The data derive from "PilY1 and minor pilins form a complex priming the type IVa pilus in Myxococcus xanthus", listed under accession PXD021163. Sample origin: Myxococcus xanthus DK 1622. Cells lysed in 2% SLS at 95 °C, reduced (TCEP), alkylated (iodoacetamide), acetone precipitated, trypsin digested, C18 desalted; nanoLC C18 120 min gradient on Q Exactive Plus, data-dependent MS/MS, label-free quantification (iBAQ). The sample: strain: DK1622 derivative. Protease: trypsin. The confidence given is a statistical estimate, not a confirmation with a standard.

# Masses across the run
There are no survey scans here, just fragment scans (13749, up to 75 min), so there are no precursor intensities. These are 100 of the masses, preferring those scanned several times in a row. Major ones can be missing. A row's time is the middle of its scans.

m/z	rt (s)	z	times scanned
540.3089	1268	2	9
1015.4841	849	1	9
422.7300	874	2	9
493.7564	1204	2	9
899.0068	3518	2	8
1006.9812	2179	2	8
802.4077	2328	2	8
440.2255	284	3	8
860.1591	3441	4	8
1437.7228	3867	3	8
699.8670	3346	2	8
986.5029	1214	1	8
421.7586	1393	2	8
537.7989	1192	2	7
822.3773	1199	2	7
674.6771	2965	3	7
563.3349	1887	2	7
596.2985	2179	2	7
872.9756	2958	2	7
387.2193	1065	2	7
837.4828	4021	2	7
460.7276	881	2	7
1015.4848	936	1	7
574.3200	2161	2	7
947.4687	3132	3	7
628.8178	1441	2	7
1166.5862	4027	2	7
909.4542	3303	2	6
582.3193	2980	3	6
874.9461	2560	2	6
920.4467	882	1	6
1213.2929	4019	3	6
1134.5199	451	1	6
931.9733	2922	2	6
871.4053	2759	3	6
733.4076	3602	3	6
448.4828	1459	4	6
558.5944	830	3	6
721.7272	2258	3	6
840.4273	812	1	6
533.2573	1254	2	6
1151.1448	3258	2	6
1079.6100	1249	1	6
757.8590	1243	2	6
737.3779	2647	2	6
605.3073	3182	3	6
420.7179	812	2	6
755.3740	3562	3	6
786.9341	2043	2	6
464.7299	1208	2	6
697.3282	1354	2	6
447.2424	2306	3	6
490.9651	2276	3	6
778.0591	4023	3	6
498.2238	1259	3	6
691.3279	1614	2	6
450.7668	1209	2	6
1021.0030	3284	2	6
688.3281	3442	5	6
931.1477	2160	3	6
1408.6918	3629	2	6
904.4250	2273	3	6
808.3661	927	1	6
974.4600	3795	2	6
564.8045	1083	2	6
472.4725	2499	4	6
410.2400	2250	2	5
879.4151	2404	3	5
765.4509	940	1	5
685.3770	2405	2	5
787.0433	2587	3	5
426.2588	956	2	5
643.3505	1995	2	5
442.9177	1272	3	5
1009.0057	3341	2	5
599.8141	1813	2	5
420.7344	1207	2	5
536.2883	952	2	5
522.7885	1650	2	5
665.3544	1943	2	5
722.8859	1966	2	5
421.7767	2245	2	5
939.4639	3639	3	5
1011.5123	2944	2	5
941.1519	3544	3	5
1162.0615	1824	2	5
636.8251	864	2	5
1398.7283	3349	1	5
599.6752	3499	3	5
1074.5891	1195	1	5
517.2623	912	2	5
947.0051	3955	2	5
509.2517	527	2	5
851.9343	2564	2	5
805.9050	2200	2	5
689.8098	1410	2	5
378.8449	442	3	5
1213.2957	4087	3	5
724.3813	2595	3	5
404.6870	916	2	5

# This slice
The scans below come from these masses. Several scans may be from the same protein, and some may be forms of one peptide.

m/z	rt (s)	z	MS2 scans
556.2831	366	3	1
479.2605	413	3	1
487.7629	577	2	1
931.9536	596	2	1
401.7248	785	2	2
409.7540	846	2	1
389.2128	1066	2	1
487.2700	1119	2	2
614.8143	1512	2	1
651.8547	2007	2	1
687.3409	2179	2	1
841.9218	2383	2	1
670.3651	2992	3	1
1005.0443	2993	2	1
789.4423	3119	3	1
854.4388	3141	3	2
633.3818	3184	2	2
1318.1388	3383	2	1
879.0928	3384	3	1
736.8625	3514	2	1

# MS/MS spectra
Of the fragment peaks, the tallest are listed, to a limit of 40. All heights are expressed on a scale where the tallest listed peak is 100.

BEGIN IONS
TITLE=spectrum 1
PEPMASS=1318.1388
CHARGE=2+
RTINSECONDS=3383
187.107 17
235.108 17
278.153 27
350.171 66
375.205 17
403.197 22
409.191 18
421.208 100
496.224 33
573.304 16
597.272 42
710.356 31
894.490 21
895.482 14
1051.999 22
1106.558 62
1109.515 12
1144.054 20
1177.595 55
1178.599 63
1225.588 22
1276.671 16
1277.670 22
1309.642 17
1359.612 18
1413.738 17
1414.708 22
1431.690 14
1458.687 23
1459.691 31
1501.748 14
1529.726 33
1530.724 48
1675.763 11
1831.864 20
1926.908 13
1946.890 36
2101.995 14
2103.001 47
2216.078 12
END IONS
First choice: SVYAIGVDSDQSHVAPDAILTSMMK 0.99
Interpreted peaks:
187.107 → b2
235.108 → int(YA)
278.153 → y2
350.171 → b3
403.197 → b4-H2O
409.191 → y3
421.208 → b4
496.224 → y4
573.304 → b6-H2O
597.272 → y5
710.356 → y6
1106.558 → y10
1177.595 → y11
1178.599 → y11 isotope
1276.671 → y12
1277.670 → y12 isotope
1359.612 → b13
1458.687 → b14
1459.691 → b14 isotope
1529.726 → b15
1530.724 → b15 isotope
2101.995 → y20

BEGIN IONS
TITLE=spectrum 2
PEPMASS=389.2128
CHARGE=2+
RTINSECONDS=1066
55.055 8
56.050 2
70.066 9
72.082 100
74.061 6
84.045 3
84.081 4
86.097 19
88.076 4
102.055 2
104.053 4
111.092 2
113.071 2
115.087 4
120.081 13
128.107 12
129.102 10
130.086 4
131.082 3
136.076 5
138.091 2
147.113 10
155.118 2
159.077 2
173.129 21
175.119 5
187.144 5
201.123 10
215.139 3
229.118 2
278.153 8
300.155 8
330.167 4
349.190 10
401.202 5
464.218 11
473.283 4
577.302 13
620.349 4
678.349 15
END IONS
First choice: VTIDAMK 0.99
Interpreted peaks:
72.082 → immonium V
74.061 → immonium T
84.081 → immonium K-NH3
86.097 → immonium L/I
104.053 → immonium M
129.102 → y1-H2O
130.086 → y1-NH3
147.113 → y1
173.129 → a2
187.144 → int(TI-CO)
201.123 → b2
215.139 → int(TI)
229.118 → int(ID)
278.153 → y2
300.155 → int(IDA)
330.167 → int(TID)
349.190 → y3
401.202 → int(TIDA)
464.218 → y4
577.302 → y5
678.349 → y6

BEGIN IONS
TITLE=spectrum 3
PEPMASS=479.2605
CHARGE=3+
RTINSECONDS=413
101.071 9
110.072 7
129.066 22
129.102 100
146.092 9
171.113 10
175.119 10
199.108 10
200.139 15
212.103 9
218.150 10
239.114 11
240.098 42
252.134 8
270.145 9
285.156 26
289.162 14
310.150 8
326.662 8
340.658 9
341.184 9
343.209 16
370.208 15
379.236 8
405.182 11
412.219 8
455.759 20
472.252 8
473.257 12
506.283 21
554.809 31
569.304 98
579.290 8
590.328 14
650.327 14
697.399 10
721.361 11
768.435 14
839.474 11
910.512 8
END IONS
First choice: QQAPTAAAKPEAPR 0.99
Interpreted peaks:
101.071 → a1
171.113 → int(PT-CO)
175.119 → y1
199.108 → int(PT)
200.139 → int(AK)
239.114 → b2-H2O
240.098 → b2-NH3
252.134 → int(APT-H2O)
270.145 → int(APT)
285.156 → y5 2+
310.150 → b3-H2O
341.184 → int(APTA)
343.209 → y3
370.208 → y11 3+
412.219 → int(PTAAA)
455.759 → y9 2+
472.252 → y4
473.257 → parent-H2O 3+
506.283 → y10 2+
554.809 → y11 2+
569.304 → y5
579.290 → b6-H2O
590.328 → y12 2+
650.327 → b7-H2O
697.399 → y6
721.361 → b8-H2O
768.435 → y7
839.474 → y8
910.512 → y9

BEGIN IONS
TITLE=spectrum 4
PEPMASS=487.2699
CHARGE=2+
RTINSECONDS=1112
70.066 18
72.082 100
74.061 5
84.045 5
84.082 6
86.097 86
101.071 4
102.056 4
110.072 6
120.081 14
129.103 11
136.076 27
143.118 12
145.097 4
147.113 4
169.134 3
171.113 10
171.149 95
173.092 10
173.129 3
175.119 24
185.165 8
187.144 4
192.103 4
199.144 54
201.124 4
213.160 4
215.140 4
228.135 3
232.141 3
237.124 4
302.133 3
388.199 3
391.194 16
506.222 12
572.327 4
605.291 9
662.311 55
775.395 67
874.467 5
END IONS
First choice: VVIGVDSER 0.99
Interpreted peaks:
72.082 → immonium V
84.045 → immonium E-H2O
86.097 → immonium L/I
102.056 → immonium E
143.118 → int(IG-CO)
171.113 → int(IG)
171.149 → a2
175.119 → y1
185.165 → int(VI-CO)
199.144 → b2
213.160 → int(VI)
302.133 → int(VDS)
388.199 → y7 2+
391.194 → y3
506.222 → y4
605.291 → y5
662.311 → y6
775.395 → y7
874.467 → y8

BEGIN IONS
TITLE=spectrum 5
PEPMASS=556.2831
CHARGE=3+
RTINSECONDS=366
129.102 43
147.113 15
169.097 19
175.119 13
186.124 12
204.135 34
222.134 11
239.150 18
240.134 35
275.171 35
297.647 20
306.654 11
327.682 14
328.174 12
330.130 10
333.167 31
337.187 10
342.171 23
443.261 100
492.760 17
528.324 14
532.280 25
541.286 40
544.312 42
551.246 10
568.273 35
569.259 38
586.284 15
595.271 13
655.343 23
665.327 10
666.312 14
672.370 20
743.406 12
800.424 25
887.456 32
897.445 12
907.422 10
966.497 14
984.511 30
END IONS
First choice: QKEEAPPSGAQTPAAGK 0.99
Interpreted peaks:
129.102 → y1-H2O
147.113 → y1
169.097 → int(AP)
186.124 → y2-H2O
204.135 → y2
222.134 → y5 2+
239.150 → b2-H2O
240.134 → b2-NH3
275.171 → y3
327.682 → y7-H2O 2+
328.174 → y7-NH3 2+
330.130 → int(EEA)
333.167 → b6-H2O 2+
342.171 → b6 2+
443.261 → y5
492.760 → y11 2+
532.280 → y12-H2O 2+
541.286 → y12 2+
544.312 → y6
568.273 → b5-H2O
569.259 → b5-NH3
586.284 → b5
655.343 → y7-NH3
665.327 → b6-H2O
666.312 → b6-NH3
672.370 → y7
743.406 → y8
800.424 → y9
887.456 → y10
907.422 → b9-NH3
966.497 → y11-H2O
984.511 → y11

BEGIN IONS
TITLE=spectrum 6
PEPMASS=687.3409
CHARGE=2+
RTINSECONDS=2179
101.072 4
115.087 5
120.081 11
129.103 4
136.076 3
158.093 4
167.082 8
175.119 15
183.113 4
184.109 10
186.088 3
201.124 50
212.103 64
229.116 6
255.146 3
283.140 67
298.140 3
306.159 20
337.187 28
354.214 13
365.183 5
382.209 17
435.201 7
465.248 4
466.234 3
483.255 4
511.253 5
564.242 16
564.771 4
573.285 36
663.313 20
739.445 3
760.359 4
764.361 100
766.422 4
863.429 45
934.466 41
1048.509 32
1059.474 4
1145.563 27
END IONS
First choice: DLPNAVTVEEMR 0.99
Interpreted peaks:
158.093 → y1-NH3
175.119 → y1
184.109 → int(PN-CO)
186.088 → int(NA)
201.124 → a2
212.103 → int(PN)
229.116 → b2
283.140 → int(PNA)
306.159 → y2
382.209 → int(PNAV)
435.201 → y3
483.255 → a5
511.253 → b5
564.242 → y4
564.771 → y10-NH3 2+
573.285 → y10 2+
663.313 → y5
764.361 → y6
863.429 → y7
934.466 → y8
1048.509 → y9
1145.563 → y10

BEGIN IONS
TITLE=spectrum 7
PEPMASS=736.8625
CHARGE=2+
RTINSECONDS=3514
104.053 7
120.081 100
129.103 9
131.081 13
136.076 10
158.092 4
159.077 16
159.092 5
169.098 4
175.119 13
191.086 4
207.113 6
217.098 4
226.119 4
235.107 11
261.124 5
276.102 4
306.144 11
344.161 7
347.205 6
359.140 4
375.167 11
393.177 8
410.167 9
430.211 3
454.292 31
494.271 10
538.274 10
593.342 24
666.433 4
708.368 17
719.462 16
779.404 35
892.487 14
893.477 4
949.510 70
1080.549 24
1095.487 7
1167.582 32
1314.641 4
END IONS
First choice: SAFSMGLADVFTAR 0.99
Interpreted peaks:
104.053 → immonium M
120.081 → immonium F
131.081 → a2
158.092 → y1-NH3
159.077 → b2
175.119 → y1
207.113 → int(FS-CO)
217.098 → int(FS-H2O)
235.107 → int(FS)
276.102 → int(SMG)
306.144 → b3
347.205 → y3
375.167 → b4-H2O
393.177 → b4
494.271 → y4
593.342 → y5
708.368 → y6
779.404 → y7
892.487 → y8
949.510 → y9
1080.549 → y10
1167.582 → y11
1314.641 → y12

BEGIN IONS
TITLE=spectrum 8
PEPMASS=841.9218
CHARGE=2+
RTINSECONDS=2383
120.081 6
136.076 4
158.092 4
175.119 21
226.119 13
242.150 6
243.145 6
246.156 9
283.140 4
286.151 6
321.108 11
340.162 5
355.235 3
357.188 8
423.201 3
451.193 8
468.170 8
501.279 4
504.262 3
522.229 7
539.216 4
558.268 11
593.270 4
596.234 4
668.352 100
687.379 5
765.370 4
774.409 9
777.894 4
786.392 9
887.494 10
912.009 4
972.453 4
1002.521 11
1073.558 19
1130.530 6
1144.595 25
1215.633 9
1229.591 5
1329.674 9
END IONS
First choice: AGPQNAAADLSGALAEAR 0.90
Interpreted peaks:
158.092 → y1-NH3
175.119 → y1
226.119 → b3
242.150 → int(GAL)
246.156 → y2
283.140 → int(GPQ)
340.162 → int(PQN)
357.188 → y3-H2O
451.193 → b5-NH3
522.229 → b6-NH3
593.270 → b7-NH3
687.379 → y7
774.409 → y8
777.894 → y16 2+
887.494 → y9
1002.521 → y10
1073.558 → y11
1144.595 → y12
1215.633 → y13
1329.674 → y14

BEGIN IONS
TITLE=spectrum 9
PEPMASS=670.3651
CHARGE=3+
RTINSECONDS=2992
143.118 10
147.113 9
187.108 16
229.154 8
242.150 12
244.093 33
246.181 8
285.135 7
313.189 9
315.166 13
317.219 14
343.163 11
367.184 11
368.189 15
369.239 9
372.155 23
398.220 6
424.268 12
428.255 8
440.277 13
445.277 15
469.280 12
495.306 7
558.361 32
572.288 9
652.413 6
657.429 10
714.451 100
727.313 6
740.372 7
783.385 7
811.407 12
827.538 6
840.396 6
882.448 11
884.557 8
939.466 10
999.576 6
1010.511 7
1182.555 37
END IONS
First choice: GADVLFHAAGADGIGVIQAVK 0.99
Interpreted peaks:
147.113 → y1
229.154 → y2-NH3
242.150 → int(IQ)
244.093 → b3
246.181 → y2
285.135 → int(FH)
313.189 → int(IQA)
315.166 → a4
317.219 → y3
343.163 → b4
398.220 → int(LFH)
428.255 → y4-NH3
445.277 → y4
558.361 → y5
657.429 → y6
714.451 → y7
740.372 → b7
811.407 → b8
827.538 → y8
882.448 → b9
884.557 → y9
939.466 → b10
999.576 → y10
1010.511 → b11
1182.555 → b13

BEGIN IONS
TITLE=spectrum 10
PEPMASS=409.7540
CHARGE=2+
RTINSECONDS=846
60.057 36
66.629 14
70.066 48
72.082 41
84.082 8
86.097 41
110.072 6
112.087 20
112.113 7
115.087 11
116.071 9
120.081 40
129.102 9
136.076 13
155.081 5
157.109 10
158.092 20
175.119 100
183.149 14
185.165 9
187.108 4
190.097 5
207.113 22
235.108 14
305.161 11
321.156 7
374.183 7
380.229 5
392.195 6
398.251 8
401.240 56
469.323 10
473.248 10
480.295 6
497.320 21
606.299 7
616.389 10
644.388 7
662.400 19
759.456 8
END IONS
First choice: RGAIVFR 0.99
Interpreted peaks:
72.082 → immonium V
86.097 → immonium L/I
112.087 → immonium R-NH3
120.081 → immonium F
157.109 → y1-H2O
158.092 → y1-NH3
175.119 → y1
305.161 → y2-NH3
398.251 → b4
401.240 → parent-NH3 2+
469.323 → a5
480.295 → b5-NH3
497.320 → b5
616.389 → a6
644.388 → b6
662.400 → y6

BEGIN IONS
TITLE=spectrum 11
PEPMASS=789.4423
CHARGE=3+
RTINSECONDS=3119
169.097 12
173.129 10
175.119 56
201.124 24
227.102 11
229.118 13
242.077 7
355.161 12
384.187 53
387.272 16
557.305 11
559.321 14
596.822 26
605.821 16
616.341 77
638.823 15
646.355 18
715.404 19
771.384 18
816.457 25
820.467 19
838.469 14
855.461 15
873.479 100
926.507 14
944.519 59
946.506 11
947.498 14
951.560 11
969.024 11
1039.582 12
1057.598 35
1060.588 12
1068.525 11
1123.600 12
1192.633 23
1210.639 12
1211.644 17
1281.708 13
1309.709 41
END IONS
First choice: EVATRPALLGDSVIAGTVGGDLVR 0.99
Interpreted peaks:
169.097 → int(PA)
175.119 → y1
201.124 → a2
229.118 → b2
387.272 → y3
557.305 → b5
559.321 → y5
596.822 → b12-H2O 2+
605.821 → b12 2+
616.341 → y6
646.355 → b13-H2O 2+
715.404 → y7
816.457 → y8
820.467 → b8-H2O
838.469 → b8
855.461 → y9-H2O
873.479 → y9
926.507 → y10-H2O
944.519 → y10
951.560 → b9
1039.582 → y11-H2O
1057.598 → y11
1060.588 → y22-H2O 2+
1123.600 → b11
1192.633 → b12-H2O
1210.639 → b12
1211.644 → b12 isotope
1281.708 → a13
1309.709 → b13

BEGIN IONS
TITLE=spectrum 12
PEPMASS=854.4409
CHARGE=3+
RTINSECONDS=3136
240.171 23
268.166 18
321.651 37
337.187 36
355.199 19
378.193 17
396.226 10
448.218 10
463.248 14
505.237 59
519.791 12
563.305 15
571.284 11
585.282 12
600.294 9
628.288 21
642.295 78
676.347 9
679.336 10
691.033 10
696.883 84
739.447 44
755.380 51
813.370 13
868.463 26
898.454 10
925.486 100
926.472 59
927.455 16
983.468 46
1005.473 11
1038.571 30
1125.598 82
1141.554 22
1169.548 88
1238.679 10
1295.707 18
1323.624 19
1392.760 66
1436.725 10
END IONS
First choice: GNTAFHGQIGWPGISLGLLHGGSER 0.99
Interpreted peaks:
268.166 → int(PGI)
321.651 → y6 2+
355.199 → int(PGIS)
378.193 → y7 2+
448.218 → y4
463.248 → y9 2+
505.237 → y5
519.791 → y10 2+
563.305 → y11 2+
585.282 → b11 2+
628.288 → b6
642.295 → y6
696.883 → y14 2+
755.380 → y7
813.370 → b8
868.463 → y8
925.486 → y9
983.468 → b10
1038.571 → y10
1125.598 → y11
1141.554 → a11
1169.548 → b11
1238.679 → y12
1295.707 → y13
1323.624 → b13
1392.760 → y14

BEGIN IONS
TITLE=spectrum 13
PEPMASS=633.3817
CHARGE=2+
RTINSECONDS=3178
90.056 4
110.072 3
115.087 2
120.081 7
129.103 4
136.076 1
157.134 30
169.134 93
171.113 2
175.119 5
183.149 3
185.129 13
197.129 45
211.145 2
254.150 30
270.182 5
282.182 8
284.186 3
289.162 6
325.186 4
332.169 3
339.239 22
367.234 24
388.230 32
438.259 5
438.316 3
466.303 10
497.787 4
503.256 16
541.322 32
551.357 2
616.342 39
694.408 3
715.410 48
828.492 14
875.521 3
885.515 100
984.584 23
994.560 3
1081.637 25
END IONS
First choice: ALPVGLVIDVGGR 0.99
Interpreted peaks:
157.134 → a2
169.134 → int(PV-CO)
171.113 → int(GL)
175.119 → y1
183.149 → int(LP-CO)
185.129 → b2
197.129 → int(PV)
211.145 → int(LP)
254.150 → int(PVG)
270.182 → int(VGL)
282.182 → b3
289.162 → y3
367.234 → int(LPVG)
388.230 → y4
466.303 → int(PVGLV)
503.256 → y5
541.322 → y11 2+
551.357 → b6
616.342 → y6
715.410 → y7
828.492 → y8
885.515 → y9
984.584 → y10
1081.637 → y11

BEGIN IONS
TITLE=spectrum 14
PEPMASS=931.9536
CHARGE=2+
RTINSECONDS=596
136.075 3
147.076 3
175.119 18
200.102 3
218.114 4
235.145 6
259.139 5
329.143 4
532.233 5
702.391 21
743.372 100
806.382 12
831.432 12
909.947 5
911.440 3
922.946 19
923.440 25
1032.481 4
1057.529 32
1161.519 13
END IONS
First choice: VYDSQGRPEEGAQAVTR 0.90
Interpreted peaks:
136.075 → immonium Y
175.119 → y1
200.102 → int(AQ)
235.145 → a2
259.139 → y2-NH3
702.391 → y7
743.372 → y14 2+
806.382 → b7
831.432 → y8
922.946 → parent-H2O 2+
923.440 → parent-NH3 2+
1032.481 → b9
1057.529 → y10
1161.519 → b10

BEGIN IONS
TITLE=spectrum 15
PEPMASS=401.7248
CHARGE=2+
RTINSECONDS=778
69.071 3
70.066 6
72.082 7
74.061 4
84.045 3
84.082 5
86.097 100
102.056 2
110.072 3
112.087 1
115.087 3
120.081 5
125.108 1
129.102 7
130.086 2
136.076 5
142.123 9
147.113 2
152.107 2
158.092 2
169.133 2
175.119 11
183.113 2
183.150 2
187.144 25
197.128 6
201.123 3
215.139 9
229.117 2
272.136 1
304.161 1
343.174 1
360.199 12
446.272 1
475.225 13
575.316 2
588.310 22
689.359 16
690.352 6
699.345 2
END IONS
First choice: ITLDANR 0.99
Interpreted peaks:
74.061 → immonium T
86.097 → immonium L/I
112.087 → immonium R-NH3
158.092 → y1-NH3
175.119 → y1
187.144 → a2
197.128 → b2-H2O
201.123 → int(LD-CO)
215.139 → b2
229.117 → int(LD)
272.136 → y2-NH3
343.174 → y3-NH3
360.199 → y3
475.225 → y4
588.310 → y5
689.359 → y6

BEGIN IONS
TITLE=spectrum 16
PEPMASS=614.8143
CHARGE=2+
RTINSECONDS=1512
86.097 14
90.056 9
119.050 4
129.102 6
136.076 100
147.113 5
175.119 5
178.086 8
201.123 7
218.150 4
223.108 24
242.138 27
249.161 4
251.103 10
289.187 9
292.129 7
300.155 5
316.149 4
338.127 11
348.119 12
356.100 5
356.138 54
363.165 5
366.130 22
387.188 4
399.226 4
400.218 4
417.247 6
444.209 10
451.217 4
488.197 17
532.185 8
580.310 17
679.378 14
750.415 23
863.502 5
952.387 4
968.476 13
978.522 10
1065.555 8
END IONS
First choice: YSDLAVYQAAK 0.99
Interpreted peaks:
86.097 → immonium L/I
129.102 → y1-H2O
136.076 → immonium Y
147.113 → y1
201.123 → y2-NH3
218.150 → y2
223.108 → a2
251.103 → b2
289.187 → y3
292.129 → int(YQ)
300.155 → int(DLA)
316.149 → int(SDL)
348.119 → b3-H2O
363.165 → int(YQA)
366.130 → b3
387.188 → int(SDLA)
399.226 → int(DLAV)
400.218 → y4-NH3
417.247 → y4
580.310 → y5
679.378 → y6
750.415 → y7
863.502 → y8
978.522 → y9
1065.555 → y10

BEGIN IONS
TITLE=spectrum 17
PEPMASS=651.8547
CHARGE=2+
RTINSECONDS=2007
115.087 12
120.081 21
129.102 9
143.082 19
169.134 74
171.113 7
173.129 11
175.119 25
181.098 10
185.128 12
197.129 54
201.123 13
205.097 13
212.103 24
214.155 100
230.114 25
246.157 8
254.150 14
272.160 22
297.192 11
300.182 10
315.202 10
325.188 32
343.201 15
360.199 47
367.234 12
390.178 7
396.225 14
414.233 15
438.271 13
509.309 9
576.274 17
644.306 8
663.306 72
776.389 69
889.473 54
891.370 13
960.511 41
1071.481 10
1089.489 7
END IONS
First choice: AASLALLSTDGQR 0.99
Interpreted peaks:
115.087 → a2
143.082 → b2
173.129 → int(SL-CO)
175.119 → y1
185.128 → int(LA)
201.123 → int(SL)
212.103 → b3-H2O
230.114 → b3
254.150 → int(ASL-H2O)
272.160 → int(ASL)
315.202 → a4
325.188 → b4-H2O
343.201 → b4
360.199 → y3
396.225 → b5-H2O
414.233 → b5
509.309 → b6-H2O
576.274 → y5
663.306 → y6
776.389 → y7
889.473 → y8
960.511 → y9

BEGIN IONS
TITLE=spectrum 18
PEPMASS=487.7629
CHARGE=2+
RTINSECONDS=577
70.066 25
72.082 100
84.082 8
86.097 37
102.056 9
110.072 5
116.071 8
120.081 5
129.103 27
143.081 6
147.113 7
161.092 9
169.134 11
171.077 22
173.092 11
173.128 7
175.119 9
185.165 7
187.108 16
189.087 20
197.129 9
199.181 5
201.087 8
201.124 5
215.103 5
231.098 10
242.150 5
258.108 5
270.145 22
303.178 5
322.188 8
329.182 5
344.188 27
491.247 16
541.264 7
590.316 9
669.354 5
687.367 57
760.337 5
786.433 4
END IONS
First choice: STVPVGTADK 0.99
Interpreted peaks:
70.066 → immonium P
72.082 → immonium V
84.082 → immonium K-NH3
129.103 → y1-H2O
147.113 → y1
161.092 → a2
169.134 → int(VP-CO)
171.077 → b2-H2O
173.092 → int(TA)
173.128 → int(TV-CO)
189.087 → b2
197.129 → int(VP)
201.124 → int(TV)
270.145 → b3-H2O
329.182 → int(VGTA)
344.188 → y7 2+
491.247 → y5
541.264 → int(PVGTAD)
590.316 → y6
669.354 → y7-H2O
687.367 → y7
786.433 → y8

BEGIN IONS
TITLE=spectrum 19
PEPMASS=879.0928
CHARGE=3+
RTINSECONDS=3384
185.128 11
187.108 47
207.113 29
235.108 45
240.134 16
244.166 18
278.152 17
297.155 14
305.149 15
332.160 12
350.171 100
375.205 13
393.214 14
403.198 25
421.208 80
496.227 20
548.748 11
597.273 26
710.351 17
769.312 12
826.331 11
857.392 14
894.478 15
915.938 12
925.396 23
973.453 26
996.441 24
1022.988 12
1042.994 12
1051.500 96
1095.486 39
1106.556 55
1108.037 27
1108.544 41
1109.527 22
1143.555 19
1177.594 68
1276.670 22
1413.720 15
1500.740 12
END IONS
Same neutral mass as scan 1, at another charge and at about the same time. Shared peaks include that scan's b4, y2, y4, y5, y6, y10, y11 and y12.
First choice: SVYAIGVDSDQSHVAPDAILTSMMK 0.99
Interpreted peaks:
185.128 → int(AI)
187.108 → b2
207.113 → int(YA-CO)
235.108 → int(YA)
278.152 → y2
332.160 → b3-H2O
350.171 → b3
393.214 → a4
403.198 → b4-H2O
421.208 → b4
496.227 → y4
597.273 → y5
710.351 → y6
894.478 → y8
915.938 → y17 2+
973.453 → y18 2+
1022.988 → y19 2+
1042.994 → y20-NH3 2+
1051.500 → y20 2+
1106.556 → y10
1108.037 → y21 2+
1108.544 → y21 2+ isotope
1143.555 → y22 2+
1177.594 → y11
1276.670 → y12
1413.720 → y13
1500.740 → y14

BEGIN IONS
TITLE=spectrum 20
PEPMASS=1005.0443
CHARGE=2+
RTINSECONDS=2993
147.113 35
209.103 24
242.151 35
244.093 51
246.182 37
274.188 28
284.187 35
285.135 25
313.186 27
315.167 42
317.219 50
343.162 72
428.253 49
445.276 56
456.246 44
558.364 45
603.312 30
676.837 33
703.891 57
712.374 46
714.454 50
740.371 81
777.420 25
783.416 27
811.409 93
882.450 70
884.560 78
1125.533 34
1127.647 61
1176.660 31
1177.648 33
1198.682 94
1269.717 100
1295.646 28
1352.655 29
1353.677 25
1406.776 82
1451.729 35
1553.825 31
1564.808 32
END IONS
Same neutral mass as scan 9, at another charge and at about the same time. Recurring here: that scan's b9, y1, y2, y3, y4, y5, y7 and y9.
First choice: GADVLFHAAGADGIGVIQAVK 0.99
Interpreted peaks:
147.113 → y1
209.103 → int(HA)
242.151 → int(IQ)
244.093 → b3
246.182 → y2
285.135 → int(FH)
313.186 → int(IQA)
315.167 → a4
317.219 → y3
343.162 → b4
428.253 → y4-NH3
445.276 → y4
456.246 → b5
558.364 → y5
603.312 → b6
676.837 → b15 2+
703.891 → y15 2+
712.374 → a7
714.454 → y7
740.371 → b7
777.420 → y16 2+
783.416 → a8
811.409 → b8
882.450 → b9
884.560 → y9
1125.533 → b12
1127.647 → y12
1198.682 → y13
1269.717 → y14
1295.646 → b14
1352.655 → b15
1406.776 → y15
1451.729 → b16
1553.825 → y16
1564.808 → b17

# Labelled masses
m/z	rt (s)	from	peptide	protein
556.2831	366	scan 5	QKEEAPPSGAQTPAAGK	Lipoprotein, BMP family (Q1D0H4)
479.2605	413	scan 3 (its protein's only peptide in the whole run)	QQAPTAAAKPEAPR	Lipoprotein (Q1CWD1) (rests on one peptide)
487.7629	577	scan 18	STVPVGTADK	UDP-glucose 6-dehydrogenase (Q1DDG4)
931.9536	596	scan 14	VYDSQGRPEEGAQAVTR	Receptor family ligand-binding protein (Q1DD62)
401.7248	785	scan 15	ITLDANR	Receptor family ligand-binding protein (Q1DD62)
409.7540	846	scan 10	RGAIVFR	Prepilin-type N-terminal cleavage/methylation domain protein (Q1DCJ7)
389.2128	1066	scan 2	VTIDAMK	Receptor family ligand-binding protein (Q1DD62)
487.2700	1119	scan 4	VVIGVDSER	UDP-glucose 6-dehydrogenase (Q1DDG4)
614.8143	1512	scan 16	YSDLAVYQAAK	Lipoprotein, BMP family (Q1D0H4)
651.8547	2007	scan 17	AASLALLSTDGQR	Prepilin-type N-terminal cleavage/methylation domain protein (Q1DCJ7)
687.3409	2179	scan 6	DLPNAVTVEEMR	mglA
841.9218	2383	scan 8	AGPQNAAADLSGALAEAR	Prepilin-type N-terminal cleavage/methylation domain protein (Q1DCJ7)
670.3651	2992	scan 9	GADVLFHAAGADGIGVIQAVK	Lipoprotein, BMP family (Q1D0H4)
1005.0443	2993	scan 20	GADVLFHAAGADGIGVIQAVK	Lipoprotein, BMP family (Q1D0H4)
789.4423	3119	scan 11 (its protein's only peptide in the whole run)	EVATRPALLGDSVIAGTVGGDLVR	Lipoprotein (Q1DC53) (rests on one peptide)
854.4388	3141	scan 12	GNTAFHGQIGWPGISLGLLHGGSER	Outer membrane protein beta-barrel domain-containing protein (Q1D0G9)
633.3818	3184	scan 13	ALPVGLVIDVGGR	Lipoprotein, BMP family (Q1D0H4)
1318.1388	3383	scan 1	SVYAIGVDSDQSHVAPDAILTSMMK	Lipoprotein, BMP family (Q1D0H4)
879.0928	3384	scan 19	SVYAIGVDSDQSHVAPDAILTSMMK	Lipoprotein, BMP family (Q1D0H4)
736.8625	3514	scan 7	SAFSMGLADVFTAR	Receptor family ligand-binding protein (Q1DD62)

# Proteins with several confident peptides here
- Scans 1, 5, 9, 13, 16, 19 and 20: 5 peptides of Lipoprotein, BMP family (MXAN_5711, Q1D0H4). These scans cover residues 20-36, 41-53, 264-284 and 292-327 of its 396 residues.
- Scans 2, 7, 14 and 15: 4 peptides of Receptor family ligand-binding protein (MXAN_1151, Q1DD62). These scans cover residues 51-67, 152-165, 291-297 and 324-330 of its 354 residues.
- Scans 4 and 18: 2 peptides of UDP-glucose 6-dehydrogenase (MXAN_1048, Q1DDG4). These scans cover residues 120-129 and 166-174 of its 432 residues.
- Scans 8, 10 and 17: 3 peptides of Prepilin-type N-terminal cleavage/methylation domain protein (MXAN_1369, Q1DCJ7). These scans cover residues 39-56, 172-178 and 204-216 of its 235 residues.